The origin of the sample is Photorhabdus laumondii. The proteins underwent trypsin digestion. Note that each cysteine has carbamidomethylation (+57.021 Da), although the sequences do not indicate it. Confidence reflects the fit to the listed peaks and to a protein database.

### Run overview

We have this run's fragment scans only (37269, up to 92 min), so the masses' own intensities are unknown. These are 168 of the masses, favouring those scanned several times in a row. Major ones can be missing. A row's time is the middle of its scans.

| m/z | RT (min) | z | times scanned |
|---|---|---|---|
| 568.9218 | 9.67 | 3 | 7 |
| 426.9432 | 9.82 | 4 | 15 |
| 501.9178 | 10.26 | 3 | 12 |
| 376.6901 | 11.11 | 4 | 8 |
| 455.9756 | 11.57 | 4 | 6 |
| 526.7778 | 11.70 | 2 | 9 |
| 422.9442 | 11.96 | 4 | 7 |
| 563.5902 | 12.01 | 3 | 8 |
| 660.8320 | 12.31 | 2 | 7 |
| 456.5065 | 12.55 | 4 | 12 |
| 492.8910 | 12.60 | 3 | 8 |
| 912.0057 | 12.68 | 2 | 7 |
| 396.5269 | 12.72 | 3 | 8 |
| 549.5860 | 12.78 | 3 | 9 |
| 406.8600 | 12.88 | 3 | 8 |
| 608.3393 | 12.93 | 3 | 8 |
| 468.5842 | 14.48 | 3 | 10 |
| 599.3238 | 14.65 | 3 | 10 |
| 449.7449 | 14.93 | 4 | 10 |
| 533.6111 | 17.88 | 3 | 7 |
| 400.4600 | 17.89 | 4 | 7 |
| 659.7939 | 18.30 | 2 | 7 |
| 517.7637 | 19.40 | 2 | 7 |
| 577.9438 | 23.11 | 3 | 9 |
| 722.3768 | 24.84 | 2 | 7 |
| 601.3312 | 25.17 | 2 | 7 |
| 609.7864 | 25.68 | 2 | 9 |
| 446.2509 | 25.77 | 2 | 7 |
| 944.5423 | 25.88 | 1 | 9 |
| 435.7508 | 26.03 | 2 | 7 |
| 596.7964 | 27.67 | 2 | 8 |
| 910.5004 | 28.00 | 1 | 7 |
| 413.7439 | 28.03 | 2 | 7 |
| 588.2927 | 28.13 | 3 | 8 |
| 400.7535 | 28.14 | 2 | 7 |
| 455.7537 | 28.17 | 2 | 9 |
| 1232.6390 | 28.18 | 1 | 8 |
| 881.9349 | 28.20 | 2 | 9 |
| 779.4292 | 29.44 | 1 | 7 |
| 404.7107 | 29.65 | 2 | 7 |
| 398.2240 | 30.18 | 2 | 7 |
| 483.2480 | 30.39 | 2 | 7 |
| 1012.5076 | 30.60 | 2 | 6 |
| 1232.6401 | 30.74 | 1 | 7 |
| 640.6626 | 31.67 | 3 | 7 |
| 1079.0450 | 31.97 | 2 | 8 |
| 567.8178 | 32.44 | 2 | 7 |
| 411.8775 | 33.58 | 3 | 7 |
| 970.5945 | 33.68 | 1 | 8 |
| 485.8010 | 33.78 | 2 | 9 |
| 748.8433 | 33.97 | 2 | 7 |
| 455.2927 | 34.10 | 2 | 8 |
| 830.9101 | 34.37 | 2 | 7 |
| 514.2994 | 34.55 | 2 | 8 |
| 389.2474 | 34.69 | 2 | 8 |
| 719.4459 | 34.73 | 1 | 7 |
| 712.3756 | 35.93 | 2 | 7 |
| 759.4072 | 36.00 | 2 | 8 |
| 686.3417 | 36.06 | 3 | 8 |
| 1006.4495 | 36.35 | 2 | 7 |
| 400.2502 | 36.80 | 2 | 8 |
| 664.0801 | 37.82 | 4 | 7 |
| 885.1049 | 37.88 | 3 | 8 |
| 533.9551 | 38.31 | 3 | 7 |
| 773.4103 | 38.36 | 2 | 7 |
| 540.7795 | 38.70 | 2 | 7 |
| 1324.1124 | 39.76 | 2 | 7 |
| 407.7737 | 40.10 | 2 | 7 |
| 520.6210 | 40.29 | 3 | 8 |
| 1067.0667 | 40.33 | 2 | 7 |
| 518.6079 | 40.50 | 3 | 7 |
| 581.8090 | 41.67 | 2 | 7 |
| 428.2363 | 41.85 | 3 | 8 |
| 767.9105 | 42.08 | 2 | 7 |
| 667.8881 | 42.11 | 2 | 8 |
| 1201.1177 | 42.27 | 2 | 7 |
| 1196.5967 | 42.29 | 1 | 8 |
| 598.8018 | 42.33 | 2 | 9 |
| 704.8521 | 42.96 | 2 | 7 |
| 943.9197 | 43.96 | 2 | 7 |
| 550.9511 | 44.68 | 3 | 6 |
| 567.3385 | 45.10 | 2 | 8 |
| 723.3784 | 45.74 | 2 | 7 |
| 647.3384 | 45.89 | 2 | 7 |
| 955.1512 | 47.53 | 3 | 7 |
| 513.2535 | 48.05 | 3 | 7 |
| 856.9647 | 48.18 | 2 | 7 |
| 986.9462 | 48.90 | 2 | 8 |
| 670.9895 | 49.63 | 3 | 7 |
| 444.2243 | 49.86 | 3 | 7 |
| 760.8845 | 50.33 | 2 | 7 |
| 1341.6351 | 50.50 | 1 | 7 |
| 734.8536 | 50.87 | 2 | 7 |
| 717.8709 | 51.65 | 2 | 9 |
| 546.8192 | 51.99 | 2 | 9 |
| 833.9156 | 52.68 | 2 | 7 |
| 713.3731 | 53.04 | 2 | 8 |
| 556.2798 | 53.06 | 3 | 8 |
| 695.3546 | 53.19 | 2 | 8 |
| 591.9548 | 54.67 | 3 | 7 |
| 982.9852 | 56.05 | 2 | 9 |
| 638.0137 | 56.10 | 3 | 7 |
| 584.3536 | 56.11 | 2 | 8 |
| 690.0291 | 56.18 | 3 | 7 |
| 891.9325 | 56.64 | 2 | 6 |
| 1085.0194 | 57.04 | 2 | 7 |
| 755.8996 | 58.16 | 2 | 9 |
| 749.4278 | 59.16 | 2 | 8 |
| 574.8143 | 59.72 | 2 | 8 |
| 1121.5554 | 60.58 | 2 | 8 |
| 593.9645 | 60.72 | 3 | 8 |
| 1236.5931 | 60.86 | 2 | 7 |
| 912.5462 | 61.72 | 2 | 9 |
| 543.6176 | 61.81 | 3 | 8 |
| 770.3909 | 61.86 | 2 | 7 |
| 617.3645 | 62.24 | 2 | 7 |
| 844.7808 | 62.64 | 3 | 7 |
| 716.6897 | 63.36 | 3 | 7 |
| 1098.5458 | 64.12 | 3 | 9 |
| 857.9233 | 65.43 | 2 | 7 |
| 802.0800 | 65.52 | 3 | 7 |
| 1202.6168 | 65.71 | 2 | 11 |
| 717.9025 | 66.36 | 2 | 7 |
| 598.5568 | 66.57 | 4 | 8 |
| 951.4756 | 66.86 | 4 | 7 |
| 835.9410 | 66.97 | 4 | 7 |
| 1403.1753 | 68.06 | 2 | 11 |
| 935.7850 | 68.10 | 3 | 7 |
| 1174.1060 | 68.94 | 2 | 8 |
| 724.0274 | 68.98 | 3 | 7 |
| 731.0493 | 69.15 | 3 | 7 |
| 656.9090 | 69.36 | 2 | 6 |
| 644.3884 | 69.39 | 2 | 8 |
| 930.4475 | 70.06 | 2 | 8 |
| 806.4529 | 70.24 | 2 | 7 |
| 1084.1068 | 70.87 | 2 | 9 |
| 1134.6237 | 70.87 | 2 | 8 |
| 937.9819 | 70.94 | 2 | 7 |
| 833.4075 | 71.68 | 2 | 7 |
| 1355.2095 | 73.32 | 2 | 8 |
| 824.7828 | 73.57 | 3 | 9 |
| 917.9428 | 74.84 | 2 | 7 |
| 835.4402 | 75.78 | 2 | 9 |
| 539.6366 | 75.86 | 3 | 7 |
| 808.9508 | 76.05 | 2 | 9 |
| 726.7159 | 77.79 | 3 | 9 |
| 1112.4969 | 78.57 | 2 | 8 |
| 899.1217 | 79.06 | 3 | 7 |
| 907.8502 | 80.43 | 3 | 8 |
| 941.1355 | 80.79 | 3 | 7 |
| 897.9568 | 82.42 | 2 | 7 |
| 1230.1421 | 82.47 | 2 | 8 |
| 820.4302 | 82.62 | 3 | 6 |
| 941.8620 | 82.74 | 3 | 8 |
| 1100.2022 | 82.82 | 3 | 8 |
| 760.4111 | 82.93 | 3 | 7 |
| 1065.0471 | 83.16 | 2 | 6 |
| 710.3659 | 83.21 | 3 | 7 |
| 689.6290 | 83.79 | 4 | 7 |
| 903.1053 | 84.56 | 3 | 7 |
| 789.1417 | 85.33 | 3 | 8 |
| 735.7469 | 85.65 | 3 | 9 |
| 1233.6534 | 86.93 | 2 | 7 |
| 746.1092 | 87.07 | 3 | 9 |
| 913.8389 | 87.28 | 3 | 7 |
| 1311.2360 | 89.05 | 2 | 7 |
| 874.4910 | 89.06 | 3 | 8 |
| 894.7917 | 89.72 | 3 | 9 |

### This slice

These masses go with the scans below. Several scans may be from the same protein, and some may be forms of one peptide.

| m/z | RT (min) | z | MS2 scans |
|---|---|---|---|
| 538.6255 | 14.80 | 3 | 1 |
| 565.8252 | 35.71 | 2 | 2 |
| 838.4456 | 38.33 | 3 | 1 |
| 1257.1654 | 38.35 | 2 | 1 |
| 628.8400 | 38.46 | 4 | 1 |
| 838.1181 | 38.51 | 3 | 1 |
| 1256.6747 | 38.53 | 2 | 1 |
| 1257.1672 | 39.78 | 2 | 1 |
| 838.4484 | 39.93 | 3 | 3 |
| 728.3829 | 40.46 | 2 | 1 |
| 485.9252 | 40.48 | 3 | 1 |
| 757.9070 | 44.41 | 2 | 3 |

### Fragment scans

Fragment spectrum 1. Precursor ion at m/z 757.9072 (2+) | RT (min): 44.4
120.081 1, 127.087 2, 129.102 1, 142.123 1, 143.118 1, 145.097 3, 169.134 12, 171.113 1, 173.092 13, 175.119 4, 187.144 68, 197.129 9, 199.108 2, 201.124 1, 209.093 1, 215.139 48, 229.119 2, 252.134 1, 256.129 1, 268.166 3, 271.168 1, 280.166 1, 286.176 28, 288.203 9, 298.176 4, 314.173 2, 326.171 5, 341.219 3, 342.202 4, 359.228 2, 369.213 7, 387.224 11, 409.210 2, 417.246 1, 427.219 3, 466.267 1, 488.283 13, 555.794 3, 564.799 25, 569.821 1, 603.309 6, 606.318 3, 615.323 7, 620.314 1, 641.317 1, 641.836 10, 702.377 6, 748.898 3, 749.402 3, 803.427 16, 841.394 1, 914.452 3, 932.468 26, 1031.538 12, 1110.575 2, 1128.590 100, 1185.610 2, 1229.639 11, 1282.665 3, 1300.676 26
Assignments: 145.10 int. AT-CO; 171.11 int. TP-CO; 173.09 int. AT; 175.12 y1; 187.14 a2; 197.13 b2-H2O; 199.11 int. TP; 201.12 int. TV; 215.14 b2; 229.12 int. VE; 268.17 b3-H2O; 280.17 int. TPV-H2O; 286.18 b3; 288.20 y2; 298.18 int. TPV; 314.17 int. AEI; 326.17 int. PVE; 359.23 a4; 369.21 b4-H2O; 387.22 b4; 417.25 y3; 427.22 int. TPVE; 466.27 b5-H2O; 488.28 y4; 555.79 y10-H2O 2+; 564.80 y10 2+; 603.31 y5; 606.32 y11-H2O 2+; 615.32 y11 2+; 641.32 int. PVETVD; 641.84 y12-H2O 2+; 702.38 y6; 748.90 precursor-H2O 2+; 749.40 precursor-H2O 2+ isotope; 803.43 y7; 914.45 y8-H2O; 932.47 y8; 1031.54 y9; 1110.58 y10-H2O; 1128.59 y10; 1229.64 y11; 1282.67 y12-H2O; 1300.68 y12
Possible peptides:
- TIATPVETVDAEIR, probability 99%

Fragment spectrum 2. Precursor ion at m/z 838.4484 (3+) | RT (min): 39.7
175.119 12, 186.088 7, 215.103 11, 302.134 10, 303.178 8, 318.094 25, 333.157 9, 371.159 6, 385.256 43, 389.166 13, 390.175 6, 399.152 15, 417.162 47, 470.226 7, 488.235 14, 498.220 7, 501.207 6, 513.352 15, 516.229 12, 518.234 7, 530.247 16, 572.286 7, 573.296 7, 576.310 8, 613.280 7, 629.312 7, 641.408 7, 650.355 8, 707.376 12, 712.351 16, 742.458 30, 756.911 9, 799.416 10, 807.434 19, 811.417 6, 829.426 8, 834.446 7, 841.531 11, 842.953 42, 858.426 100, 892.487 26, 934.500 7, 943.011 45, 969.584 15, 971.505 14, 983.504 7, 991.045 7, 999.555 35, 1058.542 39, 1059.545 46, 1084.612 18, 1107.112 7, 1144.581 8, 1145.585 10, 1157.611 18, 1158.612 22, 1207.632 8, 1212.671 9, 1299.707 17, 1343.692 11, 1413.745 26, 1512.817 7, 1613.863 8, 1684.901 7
Assignments: 175.12 y1; 215.10 b2; 302.13 b3; 318.09 int. N[Deamidated]SD; 385.26 y3; 389.17 a4; 390.18 a4 isotope; 399.15 b4-H2O; 417.16 b4; 488.24 a5; 498.22 b5-H2O; 513.35 y4; 516.23 b5; 629.31 b6; 641.41 y5; 650.36 y11 2+; 707.38 y12 2+; 712.35 b7-H2O; 742.46 y6; 756.91 y13 2+; 807.43 y14 2+; 811.42 b8-H2O; 829.43 b8; 834.45 y15-NH3 2+; 841.53 y7; 842.95 y15 2+; 892.49 y16 2+; 934.50 y17-NH3 2+; 943.01 y17 2+; 969.58 y8; 983.50 b10-H2O; 991.05 y18-NH3 2+; 999.56 y18 2+; 1084.61 y9; 1207.63 y22 2+; 1212.67 y10; 1299.71 y11; 1413.75 y12; 1512.82 y13; 1613.86 y14; 1684.90 y15
Possible peptides:
- VN[Deamidated]SDVLTVATVNSQDQVTQKPLR, probability 98%

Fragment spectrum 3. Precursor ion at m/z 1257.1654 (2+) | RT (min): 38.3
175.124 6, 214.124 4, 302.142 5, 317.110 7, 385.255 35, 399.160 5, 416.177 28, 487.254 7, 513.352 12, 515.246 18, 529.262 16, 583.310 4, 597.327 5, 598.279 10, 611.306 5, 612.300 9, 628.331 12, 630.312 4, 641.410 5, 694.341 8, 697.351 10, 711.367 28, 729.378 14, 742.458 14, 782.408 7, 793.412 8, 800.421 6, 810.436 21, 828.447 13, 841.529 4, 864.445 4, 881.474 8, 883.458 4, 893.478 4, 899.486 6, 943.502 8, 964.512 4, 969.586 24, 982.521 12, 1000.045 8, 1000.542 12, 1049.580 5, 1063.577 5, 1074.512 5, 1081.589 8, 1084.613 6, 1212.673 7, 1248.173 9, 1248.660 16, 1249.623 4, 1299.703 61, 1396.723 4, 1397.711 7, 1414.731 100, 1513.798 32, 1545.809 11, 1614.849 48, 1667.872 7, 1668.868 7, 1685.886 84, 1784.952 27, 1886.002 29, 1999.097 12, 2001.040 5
Same neutral mass as scan 2, at another charge. A modification may sit on another residue here, which would move the fragments between the two sites. Shared peaks include scan 2's y4, y5, y6, y7, y8, y9, y10 and y11.
Assignments: 317.11 int. NSD; 385.26 y3; 416.18 b4; 487.25 a5; 513.35 y4; 515.25 b5; 611.31 b6-NH3; 628.33 b6; 641.41 y5; 711.37 b7-H2O; 729.38 b7; 742.46 y6; 810.44 b8-H2O; 828.45 b8; 841.53 y7; 881.47 b9-H2O; 899.49 b9; 943.50 y17 2+; 969.59 y8; 982.52 b10-H2O; 1000.05 y18 2+; 1000.54 y18 2+ isotope; 1049.58 y19 2+; 1081.59 b11-H2O; 1084.61 y9; 1212.67 y10; 1248.66 precursor-NH3 2+; 1299.70 y11; 1396.72 y12-H2O; 1397.71 y12-NH3; 1414.73 y12; 1513.80 y13; 1614.85 y14; 1667.87 y15-H2O; 1668.87 y15-NH3; 1685.89 y15; 1784.95 y16; 1886.00 y17; 1999.10 y18
Possible peptides:
- VNSDVLTVATVN[Deamidated]SQDQVTQKPLR, probability 99%

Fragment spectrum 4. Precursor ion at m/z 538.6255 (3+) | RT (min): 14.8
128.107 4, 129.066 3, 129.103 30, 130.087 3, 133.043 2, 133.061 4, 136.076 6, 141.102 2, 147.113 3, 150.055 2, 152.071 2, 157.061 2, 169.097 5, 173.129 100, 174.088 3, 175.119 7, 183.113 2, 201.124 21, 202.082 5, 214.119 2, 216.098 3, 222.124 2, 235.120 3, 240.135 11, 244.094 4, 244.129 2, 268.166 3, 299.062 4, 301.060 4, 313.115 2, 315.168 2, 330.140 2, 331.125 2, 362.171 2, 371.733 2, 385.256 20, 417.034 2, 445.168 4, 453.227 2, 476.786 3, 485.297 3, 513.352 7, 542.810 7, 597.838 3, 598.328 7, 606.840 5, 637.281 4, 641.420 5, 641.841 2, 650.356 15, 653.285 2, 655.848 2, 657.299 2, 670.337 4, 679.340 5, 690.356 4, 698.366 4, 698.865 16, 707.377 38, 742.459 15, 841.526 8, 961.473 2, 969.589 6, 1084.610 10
Relative to scan 3, the neutral mass is about 899.46 Da lighter. Recurring here: scan 3's y3, y4, y6, y7, y8 and y9.
Assignments: 173.13 a2; 174.09 int. NS-CO; 175.12 y1; 183.11 b2-H2O; 201.12 b2; 202.08 int. NS; 214.12 int. VN; 216.10 int. SQ; 244.09 int. QD; 313.12 int. SQD-H2O; 315.17 b3; 330.14 int. NSQ; 331.13 int. SQD; 371.73 y6 2+; 385.26 y3; 445.17 int. NSQD; 476.79 y8-NH3 2+; 485.30 y8 2+; 513.35 y4; 542.81 y9 2+; 597.84 y10-H2O 2+; 598.33 y10-NH3 2+; 606.84 y10 2+; 641.84 y11-NH3 2+; 650.36 y11 2+; 698.37 y12-H2O 2+; 698.87 y12-NH3 2+; 707.38 y12 2+; 742.46 y6; 841.53 y7; 969.59 y8; 1084.61 y9
Possible peptides:
- TVNSQDQVTQKPLR, probability 99%

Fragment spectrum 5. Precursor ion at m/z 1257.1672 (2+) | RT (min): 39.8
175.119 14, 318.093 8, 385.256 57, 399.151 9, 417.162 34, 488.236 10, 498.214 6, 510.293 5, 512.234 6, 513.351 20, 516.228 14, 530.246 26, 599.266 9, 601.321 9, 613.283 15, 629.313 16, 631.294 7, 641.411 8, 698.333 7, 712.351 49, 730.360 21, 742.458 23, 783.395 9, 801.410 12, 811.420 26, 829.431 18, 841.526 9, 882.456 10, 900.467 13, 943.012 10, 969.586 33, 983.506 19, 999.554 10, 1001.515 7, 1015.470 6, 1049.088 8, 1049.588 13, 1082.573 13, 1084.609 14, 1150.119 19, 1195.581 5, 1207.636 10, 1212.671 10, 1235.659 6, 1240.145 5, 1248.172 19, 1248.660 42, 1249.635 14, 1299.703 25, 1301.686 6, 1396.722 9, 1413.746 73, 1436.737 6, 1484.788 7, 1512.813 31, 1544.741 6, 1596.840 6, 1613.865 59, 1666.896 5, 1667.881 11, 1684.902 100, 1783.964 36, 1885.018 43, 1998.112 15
The same neutral mass as scan 2, in a different charge state and at about the same time. Recurring here: that scan's y11, y12, y13, y14, y15, y17 2+, y18 2+ and y22 2+.
Assignments: 175.12 y1; 318.09 int. N[Deamidated]SD; 385.26 y3; 399.15 b4-H2O; 417.16 b4; 488.24 a5; 513.35 y4; 516.23 b5; 601.32 a6; 629.31 b6; 641.41 y5; 712.35 b7-H2O; 730.36 b7; 742.46 y6; 811.42 b8-H2O; 829.43 b8; 841.53 y7; 882.46 b9-H2O; 900.47 b9; 943.01 y17 2+; 969.59 y8; 983.51 b10-H2O; 999.55 y18 2+; 1001.52 b10; 1049.09 y19 2+; 1049.59 y19 2+ isotope; 1082.57 b11-H2O; 1084.61 y9; 1150.12 y21 2+; 1207.64 y22 2+; 1212.67 y10; 1248.66 precursor-NH3 2+; 1299.70 y11; 1396.72 y12-NH3; 1413.75 y12; 1512.81 y13; 1544.74 b15; 1596.84 y14-NH3; 1613.87 y14; 1666.90 y15-H2O; 1667.88 y15-NH3; 1684.90 y15; 1783.96 y16; 1885.02 y17; 1998.11 y18
Possible peptides:
- VN[Deamidated]SDVLTVATVNSQDQVTQKPLR, probability 98%

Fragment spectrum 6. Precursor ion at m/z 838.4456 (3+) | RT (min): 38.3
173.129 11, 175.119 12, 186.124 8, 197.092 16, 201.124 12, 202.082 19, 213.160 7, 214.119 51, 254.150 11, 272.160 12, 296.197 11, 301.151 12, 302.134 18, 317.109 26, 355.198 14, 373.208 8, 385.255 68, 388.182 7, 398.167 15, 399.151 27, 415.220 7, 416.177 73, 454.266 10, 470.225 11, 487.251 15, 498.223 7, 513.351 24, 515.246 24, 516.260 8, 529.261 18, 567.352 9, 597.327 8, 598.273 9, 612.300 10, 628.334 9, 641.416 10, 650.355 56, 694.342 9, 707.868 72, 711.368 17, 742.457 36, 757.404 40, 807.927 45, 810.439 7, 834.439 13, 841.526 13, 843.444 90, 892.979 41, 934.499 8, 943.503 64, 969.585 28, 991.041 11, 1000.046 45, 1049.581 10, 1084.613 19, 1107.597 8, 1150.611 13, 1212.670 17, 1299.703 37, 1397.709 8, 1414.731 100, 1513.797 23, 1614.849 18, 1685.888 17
The same neutral mass as scan 3, in a different charge state and at about the same time. Recurring here: scan 3's y11, y12, y13, y14, y15, y17 2+, y18 2+ and y19 2+.
Assignments: 173.13 int. TV-CO; 175.12 y1; 186.12 a2; 197.09 b2-NH3; 201.12 int. TV; 202.08 int. NS; 213.16 int. VL; 214.12 b2; 254.15 int. TVA-H2O; 272.16 int. TVA; 301.15 b3; 302.13 int. SDV; 317.11 int. NSD; 373.21 int. TVAT; 385.26 y3; 388.18 a4; 398.17 b4-H2O; 399.15 b4-NH3; 415.22 int. SDVL; 416.18 b4; 487.25 a5; 498.22 b5-NH3; 513.35 y4; 515.25 b5; 628.33 b6; 641.42 y5; 650.36 y11 2+; 707.87 y12 2+; 711.37 b7-H2O; 742.46 y6; 757.40 y13 2+; 807.93 y14 2+; 810.44 b8-H2O; 834.44 y15-H2O 2+; 841.53 y7; 843.44 y15 2+; 892.98 y16 2+; 934.50 y17-H2O 2+; 943.50 y17 2+; 969.59 y8; 991.04 y18-H2O 2+; 1000.05 y18 2+; 1049.58 y19 2+; 1084.61 y9; 1150.61 y21 2+; 1212.67 y10; 1299.70 y11; 1397.71 y12-NH3; 1414.73 y12; 1513.80 y13; 1614.85 y14; 1685.89 y15
Possible peptides:
- VNSDVLTVATVN[Deamidated]SQDQVTQKPLR, probability 99%

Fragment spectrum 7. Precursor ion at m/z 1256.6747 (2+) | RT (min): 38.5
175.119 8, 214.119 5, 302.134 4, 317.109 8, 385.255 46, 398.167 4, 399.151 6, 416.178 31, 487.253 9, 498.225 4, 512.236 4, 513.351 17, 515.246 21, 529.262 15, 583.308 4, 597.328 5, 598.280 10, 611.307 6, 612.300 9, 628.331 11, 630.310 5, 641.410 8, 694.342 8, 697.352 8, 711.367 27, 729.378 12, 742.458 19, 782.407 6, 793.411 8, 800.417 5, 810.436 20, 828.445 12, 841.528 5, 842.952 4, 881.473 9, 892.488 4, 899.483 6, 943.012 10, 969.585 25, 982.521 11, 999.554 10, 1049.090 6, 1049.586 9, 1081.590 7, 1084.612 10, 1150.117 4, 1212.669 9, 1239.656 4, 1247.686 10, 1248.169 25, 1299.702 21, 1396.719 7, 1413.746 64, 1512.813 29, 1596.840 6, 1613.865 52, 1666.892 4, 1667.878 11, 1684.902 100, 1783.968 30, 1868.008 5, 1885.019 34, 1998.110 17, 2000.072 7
Relative to scan 6, the neutral mass is about 0.98 Da lighter. Recurring here: that scan's y4, y5, y6, y7, y8, y9, y10 and y11. Shifted by that mass, divided by the ion's charge: scan 6's y12 to 1413.75, y13 to 1512.81, y14 to 1613.87, y15 to 1684.90, y15 2+ to 842.95.
Assignments: 175.12 y1; 214.12 b2; 302.13 int. SDV; 317.11 int. NSD; 385.26 y3; 398.17 b4-H2O; 399.15 b4-NH3; 416.18 b4; 487.25 a5; 498.23 b5-NH3; 513.35 y4; 515.25 b5; 611.31 b6-NH3; 628.33 b6; 641.41 y5; 711.37 b7-H2O; 729.38 b7; 742.46 y6; 810.44 b8-H2O; 828.45 b8; 841.53 y7; 842.95 y15 2+; 881.47 b9-H2O; 892.49 y16 2+; 899.48 b9; 943.01 y17 2+; 969.59 y8; 982.52 b10-H2O; 999.55 y18 2+; 1049.09 y19 2+; 1049.59 y19 2+ isotope; 1081.59 b11-H2O; 1084.61 y9; 1150.12 y21 2+; 1212.67 y10; 1248.17 precursor-NH3 2+; 1299.70 y11; 1396.72 y12-NH3; 1413.75 y12; 1512.81 y13; 1596.84 y14-NH3; 1613.87 y14; 1666.89 y15-H2O; 1667.88 y15-NH3; 1684.90 y15; 1783.97 y16; 1885.02 y17; 1998.11 y18
Possible peptides:
- VNSDVLTVATVNSQDQVTQKPLR, probability 99%

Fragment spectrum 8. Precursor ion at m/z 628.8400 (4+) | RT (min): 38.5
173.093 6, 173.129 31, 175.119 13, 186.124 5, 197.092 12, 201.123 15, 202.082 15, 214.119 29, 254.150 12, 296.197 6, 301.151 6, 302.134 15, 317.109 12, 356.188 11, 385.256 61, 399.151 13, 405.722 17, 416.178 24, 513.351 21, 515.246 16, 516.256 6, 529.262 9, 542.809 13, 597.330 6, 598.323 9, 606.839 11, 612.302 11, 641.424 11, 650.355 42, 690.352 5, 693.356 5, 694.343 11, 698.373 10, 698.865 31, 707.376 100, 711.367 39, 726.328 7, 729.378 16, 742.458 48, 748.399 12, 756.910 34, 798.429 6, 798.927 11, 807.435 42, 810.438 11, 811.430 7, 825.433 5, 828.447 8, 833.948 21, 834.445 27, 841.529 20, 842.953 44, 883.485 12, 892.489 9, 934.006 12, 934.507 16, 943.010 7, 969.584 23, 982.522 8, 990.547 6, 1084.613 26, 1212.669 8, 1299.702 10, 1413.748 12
The same neutral mass as scan 7, at another charge and at about the same time. Recurring here: scan 7's y8, y9, y10, y11, y12, y15 2+, y16 2+ and y17 2+.
Assignments: 173.09 int. AT; 173.13 int. TV-CO; 175.12 y1; 186.12 a2; 197.09 b2-NH3; 201.12 int. TV; 202.08 int. NS; 214.12 b2; 301.15 b3; 302.13 int. SDV; 317.11 int. NSD; 385.26 y3; 399.15 b4-NH3; 416.18 b4; 513.35 y4; 515.25 b5; 516.26 b5 isotope; 542.81 y9 2+; 598.32 y10-NH3 2+; 606.84 y10 2+; 650.36 y11 2+; 698.37 y12-H2O 2+; 698.87 y12-NH3 2+; 707.38 y12 2+; 711.37 b7-H2O; 729.38 b7; 742.46 y6; 748.40 y13-NH3 2+; 756.91 y13 2+; 798.43 y14-H2O 2+; 798.93 y14-NH3 2+; 807.44 y14 2+; 810.44 b8-H2O; 811.43 b8-H2O isotope; 828.45 b8; 833.95 y15-H2O 2+; 834.45 y15-NH3 2+; 841.53 y7; 842.95 y15 2+; 883.49 y16-H2O 2+; 892.49 y16 2+; 934.01 y17-H2O 2+; 934.51 y17-NH3 2+; 943.01 y17 2+; 969.58 y8; 982.52 b10-H2O; 990.55 y18-H2O 2+; 1084.61 y9; 1212.67 y10; 1299.70 y11; 1413.75 y12
Possible peptides:
- VNSDVLTVATVNSQDQVTQKPLR, probability 99%

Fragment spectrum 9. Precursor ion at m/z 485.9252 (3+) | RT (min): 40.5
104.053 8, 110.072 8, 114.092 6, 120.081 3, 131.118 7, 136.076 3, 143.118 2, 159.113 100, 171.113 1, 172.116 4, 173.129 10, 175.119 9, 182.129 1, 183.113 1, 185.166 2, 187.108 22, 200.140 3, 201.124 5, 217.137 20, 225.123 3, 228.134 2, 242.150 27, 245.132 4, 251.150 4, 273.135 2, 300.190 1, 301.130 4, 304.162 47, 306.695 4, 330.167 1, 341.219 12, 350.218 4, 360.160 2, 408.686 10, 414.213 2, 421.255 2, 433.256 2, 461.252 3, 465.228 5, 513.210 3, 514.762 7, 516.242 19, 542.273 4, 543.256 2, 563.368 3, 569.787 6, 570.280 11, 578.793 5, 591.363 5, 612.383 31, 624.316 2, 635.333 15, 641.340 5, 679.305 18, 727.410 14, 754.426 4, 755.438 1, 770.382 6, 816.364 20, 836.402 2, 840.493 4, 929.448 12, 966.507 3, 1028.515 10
Assignments: 110.07 immonium H; 136.08 immonium Y; 159.11 a2; 175.12 y1; 187.11 b2; 200.14 int. QV-CO; 228.13 int. QV; 242.15 int. LQ; 251.15 int. LH; 273.14 int. HY-CO; 300.19 b3; 301.13 int. HY; 304.16 y2; 341.22 int. VLQ; 350.22 int. VLH; 408.69 y6 2+; 414.21 int. LHY; 465.23 y7 2+; 513.21 int. HYPD; 514.76 y8 2+; 516.24 y4; 569.79 y9-H2O 2+; 570.28 y9-NH3 2+; 578.79 y9 2+; 635.33 y10 2+; 679.31 y5; 816.36 y6; 929.45 y7; 1028.52 y8
Possible peptides:
- SVLQVLHYPDER, probability 99%
Probable co-eluting peptide: SLEVYFGR, charge 2, m/z 485.75; its peaks: 201.12 b2; 330.17 b3; 542.27 y4; 641.34 y5; 770.38 y6

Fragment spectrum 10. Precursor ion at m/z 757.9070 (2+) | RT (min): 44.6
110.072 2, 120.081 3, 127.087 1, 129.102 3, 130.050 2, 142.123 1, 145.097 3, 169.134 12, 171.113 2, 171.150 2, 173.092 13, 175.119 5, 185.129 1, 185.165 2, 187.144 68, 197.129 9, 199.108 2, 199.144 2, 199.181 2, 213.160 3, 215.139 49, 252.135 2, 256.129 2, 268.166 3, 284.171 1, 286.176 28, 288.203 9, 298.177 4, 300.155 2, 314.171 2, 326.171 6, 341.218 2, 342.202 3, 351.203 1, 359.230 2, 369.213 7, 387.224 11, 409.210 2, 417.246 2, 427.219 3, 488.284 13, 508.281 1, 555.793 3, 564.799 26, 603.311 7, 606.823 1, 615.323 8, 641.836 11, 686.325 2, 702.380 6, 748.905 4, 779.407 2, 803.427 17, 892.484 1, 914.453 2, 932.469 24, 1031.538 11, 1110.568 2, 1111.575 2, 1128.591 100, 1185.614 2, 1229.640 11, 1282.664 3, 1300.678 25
Same precursor as scan 1 and at about the same time. Shared peaks include scan 1's y7, y8, y9, y10, y10 2+, y11, y11 2+ and y12.
Assignments: 145.10 int. AT-CO; 171.11 int. TP-CO; 173.09 int. AT; 175.12 y1; 185.13 int. IA; 187.14 a2; 197.13 b2-H2O; 199.11 int. TP; 215.14 b2; 268.17 b3-H2O; 286.18 b3; 288.20 y2; 298.18 int. TPV; 314.17 int. AEI; 326.17 int. PVE; 359.23 a4; 369.21 b4-H2O; 387.22 b4; 417.25 y3; 427.22 int. TPVE; 488.28 y4; 555.79 y10-H2O 2+; 564.80 y10 2+; 603.31 y5; 615.32 y11 2+; 641.84 y12-H2O 2+; 702.38 y6; 748.91 precursor-H2O 2+; 803.43 y7; 914.45 y8-H2O; 932.47 y8; 1031.54 y9; 1111.58 y10-NH3; 1128.59 y10; 1229.64 y11; 1282.66 y12-H2O; 1300.68 y12
Possible peptides:
- TIATPVETVDAEIR, probability 99%

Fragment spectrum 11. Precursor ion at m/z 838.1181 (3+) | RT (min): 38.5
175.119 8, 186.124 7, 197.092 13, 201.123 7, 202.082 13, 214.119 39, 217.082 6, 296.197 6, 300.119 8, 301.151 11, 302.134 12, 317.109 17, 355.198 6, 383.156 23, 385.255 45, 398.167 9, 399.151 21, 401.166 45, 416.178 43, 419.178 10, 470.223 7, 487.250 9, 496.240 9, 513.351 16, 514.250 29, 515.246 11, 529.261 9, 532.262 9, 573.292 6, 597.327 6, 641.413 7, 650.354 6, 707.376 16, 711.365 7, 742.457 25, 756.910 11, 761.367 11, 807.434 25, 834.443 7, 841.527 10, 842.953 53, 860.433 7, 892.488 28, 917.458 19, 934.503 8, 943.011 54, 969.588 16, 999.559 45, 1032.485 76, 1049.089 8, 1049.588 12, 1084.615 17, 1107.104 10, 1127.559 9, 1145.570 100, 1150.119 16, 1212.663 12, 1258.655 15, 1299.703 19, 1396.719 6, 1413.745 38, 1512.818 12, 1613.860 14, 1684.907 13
Same neutral mass as scan 8, at another charge and at about the same time. Shared peaks include that scan's y11 2+, y12, y12 2+, y13 2+, y14 2+, y15 2+, y16 2+ and y17 2+.
Assignments: 175.12 y1; 186.12 a2; 197.09 b2-NH3; 201.12 int. TV; 202.08 int. NS; 214.12 b2; 301.15 b3; 302.13 int. SDV; 317.11 int. NSD; 385.26 y3; 398.17 b4-H2O; 399.15 b4-NH3; 416.18 b4; 487.25 a5; 513.35 y4; 515.25 b5; 641.41 y5; 650.35 y11 2+; 707.38 y12 2+; 711.37 b7-H2O; 742.46 y6; 756.91 y13 2+; 807.43 y14 2+; 834.44 y15-NH3 2+; 841.53 y7; 842.95 y15 2+; 892.49 y16 2+; 934.50 y17-NH3 2+; 943.01 y17 2+; 969.59 y8; 999.56 y18 2+; 1049.09 y19 2+; 1049.59 y19 2+ isotope; 1084.62 y9; 1150.12 y21 2+; 1212.66 y10; 1299.70 y11; 1396.72 y12-NH3; 1413.75 y12; 1512.82 y13; 1613.86 y14; 1684.91 y15
Possible peptides:
- VNSDVLTVATVNSQDQVTQKPLR, probability 99%
Probable co-eluting peptide: DTTTIIDGVGEEDAIK, charge 2, m/z 838.92; its peaks: 217.08 b2; 419.18 b4; 532.26 b5; 761.37 y7; 860.43 y8; 917.46 y9; 1032.49 y10; 1145.57 y11; 1258.66 y12

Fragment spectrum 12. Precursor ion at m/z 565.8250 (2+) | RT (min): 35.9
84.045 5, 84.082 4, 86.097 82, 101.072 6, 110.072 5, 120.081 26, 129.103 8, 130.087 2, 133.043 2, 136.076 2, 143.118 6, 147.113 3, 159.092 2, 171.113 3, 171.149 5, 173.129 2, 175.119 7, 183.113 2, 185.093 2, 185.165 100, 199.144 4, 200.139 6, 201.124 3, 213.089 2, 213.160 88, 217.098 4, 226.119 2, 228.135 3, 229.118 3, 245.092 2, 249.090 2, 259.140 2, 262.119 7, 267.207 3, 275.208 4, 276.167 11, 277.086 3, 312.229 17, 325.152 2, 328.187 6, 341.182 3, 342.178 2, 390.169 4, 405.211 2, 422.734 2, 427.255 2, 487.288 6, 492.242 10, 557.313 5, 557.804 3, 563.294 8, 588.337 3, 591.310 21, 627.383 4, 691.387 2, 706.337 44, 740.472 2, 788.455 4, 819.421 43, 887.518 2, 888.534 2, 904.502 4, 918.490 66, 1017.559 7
Assignments: 84.05 immonium E-H2O; 86.10 immonium L/I; 171.15 int. VV-CO; 175.12 y1; 185.17 a2; 199.14 int. VV; 201.12 int. ID-CO; 213.16 b2; 229.12 int. ID; 259.14 y2-NH3; 276.17 y2; 312.23 b3; 328.19 int. VID; 405.21 y3; 427.26 int. VVID; 492.24 y4; 557.31 precursor-NH3 2+; 557.80 precursor-NH3 2+ isotope; 591.31 y5; 706.34 y6; 819.42 y7; 918.49 y8; 1017.56 y9
Possible peptides:
- IVVIDVSETR, probability 99%

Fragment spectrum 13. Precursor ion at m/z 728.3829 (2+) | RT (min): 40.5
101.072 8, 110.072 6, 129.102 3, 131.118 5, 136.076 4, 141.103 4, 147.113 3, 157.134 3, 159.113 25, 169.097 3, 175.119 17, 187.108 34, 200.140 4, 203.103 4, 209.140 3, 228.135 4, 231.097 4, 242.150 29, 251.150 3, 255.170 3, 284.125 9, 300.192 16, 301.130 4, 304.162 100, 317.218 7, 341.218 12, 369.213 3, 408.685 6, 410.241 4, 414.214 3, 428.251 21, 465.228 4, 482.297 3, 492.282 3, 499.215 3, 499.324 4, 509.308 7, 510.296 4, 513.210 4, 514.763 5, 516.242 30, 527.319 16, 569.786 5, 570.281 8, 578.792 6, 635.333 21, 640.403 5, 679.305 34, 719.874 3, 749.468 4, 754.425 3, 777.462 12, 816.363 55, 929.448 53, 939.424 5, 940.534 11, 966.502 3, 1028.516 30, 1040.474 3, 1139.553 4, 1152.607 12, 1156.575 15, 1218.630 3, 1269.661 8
The same neutral mass as scan 9, at another charge and at about the same time. The peaks in common include scan 9's y6, y6 2+, y7, y7 2+, y8, y8 2+, y9 2+ and y10 2+.
Assignments: 101.07 immonium Q; 110.07 immonium H; 136.08 immonium Y; 159.11 a2; 169.10 b2-H2O; 175.12 y1; 187.11 b2; 200.14 int. QV-CO; 228.14 int. QV; 242.15 int. LQ; 251.15 int. LH; 300.19 b3; 301.13 int. HY; 304.16 y2; 341.22 int. VLQ; 408.69 y6 2+; 410.24 b4-H2O; 414.21 int. LHY; 428.25 b4; 465.23 y7 2+; 499.22 y4-NH3; 499.32 a5; 509.31 b5-H2O; 510.30 b5-NH3; 513.21 int. HYPD; 514.76 y8 2+; 516.24 y4; 527.32 b5; 569.79 y9-H2O 2+; 570.28 y9-NH3 2+; 578.79 y9 2+; 635.33 y10 2+; 640.40 b6; 679.31 y5; 719.87 precursor-NH3 2+; 749.47 a7; 777.46 b7; 816.36 y6; 929.45 y7; 940.53 b8; 1028.52 y8; 1139.55 y9-NH3; 1152.61 b10; 1156.58 y9; 1269.66 y10
Possible peptides:
- SVLQVLHYPDER, probability 99%

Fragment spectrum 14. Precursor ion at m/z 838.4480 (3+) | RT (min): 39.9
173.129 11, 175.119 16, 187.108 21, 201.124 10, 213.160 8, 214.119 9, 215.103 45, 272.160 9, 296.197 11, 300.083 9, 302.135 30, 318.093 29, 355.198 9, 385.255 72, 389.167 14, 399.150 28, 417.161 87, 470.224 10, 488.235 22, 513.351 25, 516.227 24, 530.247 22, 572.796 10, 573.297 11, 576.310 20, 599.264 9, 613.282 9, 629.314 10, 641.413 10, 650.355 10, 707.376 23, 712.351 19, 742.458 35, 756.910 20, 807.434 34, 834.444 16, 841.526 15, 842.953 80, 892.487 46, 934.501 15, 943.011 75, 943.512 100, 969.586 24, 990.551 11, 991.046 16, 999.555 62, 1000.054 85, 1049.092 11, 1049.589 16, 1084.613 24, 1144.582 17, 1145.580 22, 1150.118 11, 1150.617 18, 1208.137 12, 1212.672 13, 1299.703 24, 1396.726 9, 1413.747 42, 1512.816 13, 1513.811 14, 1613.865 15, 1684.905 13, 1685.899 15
Same precursor as scan 2 and at about the same time. Shared peaks include scan 2's y13 2+, y14, y14 2+, y15, y15 2+, y16 2+, y17 2+ and y18 2+.
Assignments: 173.13 int. TV-CO; 175.12 y1; 187.11 a2; 201.12 int. TV; 213.16 int. VL; 214.12 int. VN; 215.10 b2; 272.16 int. TVA; 300.08 int. N[Deamidated]SD-H2O; 302.14 b3; 318.09 int. N[Deamidated]SD; 385.26 y3; 389.17 a4; 399.15 b4-H2O; 417.16 b4; 488.24 a5; 513.35 y4; 516.23 b5; 629.31 b6; 641.41 y5; 650.36 y11 2+; 707.38 y12 2+; 712.35 b7-H2O; 742.46 y6; 756.91 y13 2+; 807.43 y14 2+; 834.44 y15-NH3 2+; 841.53 y7; 842.95 y15 2+; 892.49 y16 2+; 934.50 y17-NH3 2+; 943.01 y17 2+; 943.51 y17 2+ isotope; 969.59 y8; 990.55 y18-H2O 2+; 991.05 y18-NH3 2+; 999.56 y18 2+; 1000.05 y18 2+ isotope; 1049.09 y19 2+; 1049.59 y19 2+ isotope; 1084.61 y9; 1150.12 y21 2+; 1150.62 y21 2+ isotope; 1212.67 y10; 1299.70 y11; 1396.73 y12-NH3; 1413.75 y12; 1512.82 y13; 1513.81 y13 isotope; 1613.87 y14; 1684.91 y15; 1685.90 y15 isotope
Possible peptides:
- VN[Deamidated]SDVLTVATVNSQDQVTQKPLR, probability 90%

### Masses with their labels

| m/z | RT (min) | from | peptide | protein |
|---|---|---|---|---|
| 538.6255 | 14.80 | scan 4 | TVNSQDQVTQKPLR | fis |
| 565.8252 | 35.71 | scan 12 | IVVIDVSETR | def |
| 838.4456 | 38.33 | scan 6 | VNSDVLTVATVN[Deamidated]SQDQVTQKPLR | fis |
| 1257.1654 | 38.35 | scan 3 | VNSDVLTVATVN[Deamidated]SQDQVTQKPLR | fis |
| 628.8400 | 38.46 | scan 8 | VNSDVLTVATVNSQDQVTQKPLR | fis |
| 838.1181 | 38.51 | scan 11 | VNSDVLTVATVNSQDQVTQKPLR | fis |
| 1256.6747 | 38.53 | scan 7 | VNSDVLTVATVNSQDQVTQKPLR | fis |
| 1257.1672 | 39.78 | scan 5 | VN[Deamidated]SDVLTVATVNSQDQVTQKPLR | fis |
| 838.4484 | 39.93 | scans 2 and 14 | VN[Deamidated]SDVLTVATVNSQDQVTQKPLR | fis |
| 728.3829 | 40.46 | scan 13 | SVLQVLHYPDER | def |
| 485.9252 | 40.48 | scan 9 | SVLQVLHYPDER | def |
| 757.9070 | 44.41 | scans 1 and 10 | TIATPVETVDAEIR | def |

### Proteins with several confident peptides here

- Scans 1, 9, 10, 12 and 13: 3 peptides of Peptide deformylase (def, Q7MYI2). These scans cover residues 2-13, 16-29 and 58-67 of its 170 residues.
- Scans 2, 3, 4, 5, 6, 7, 8, 11 and 14: 2 peptides of DNA-binding protein Fis (fis, Q7N015). These scans cover residues 6-28 of its 98 residues.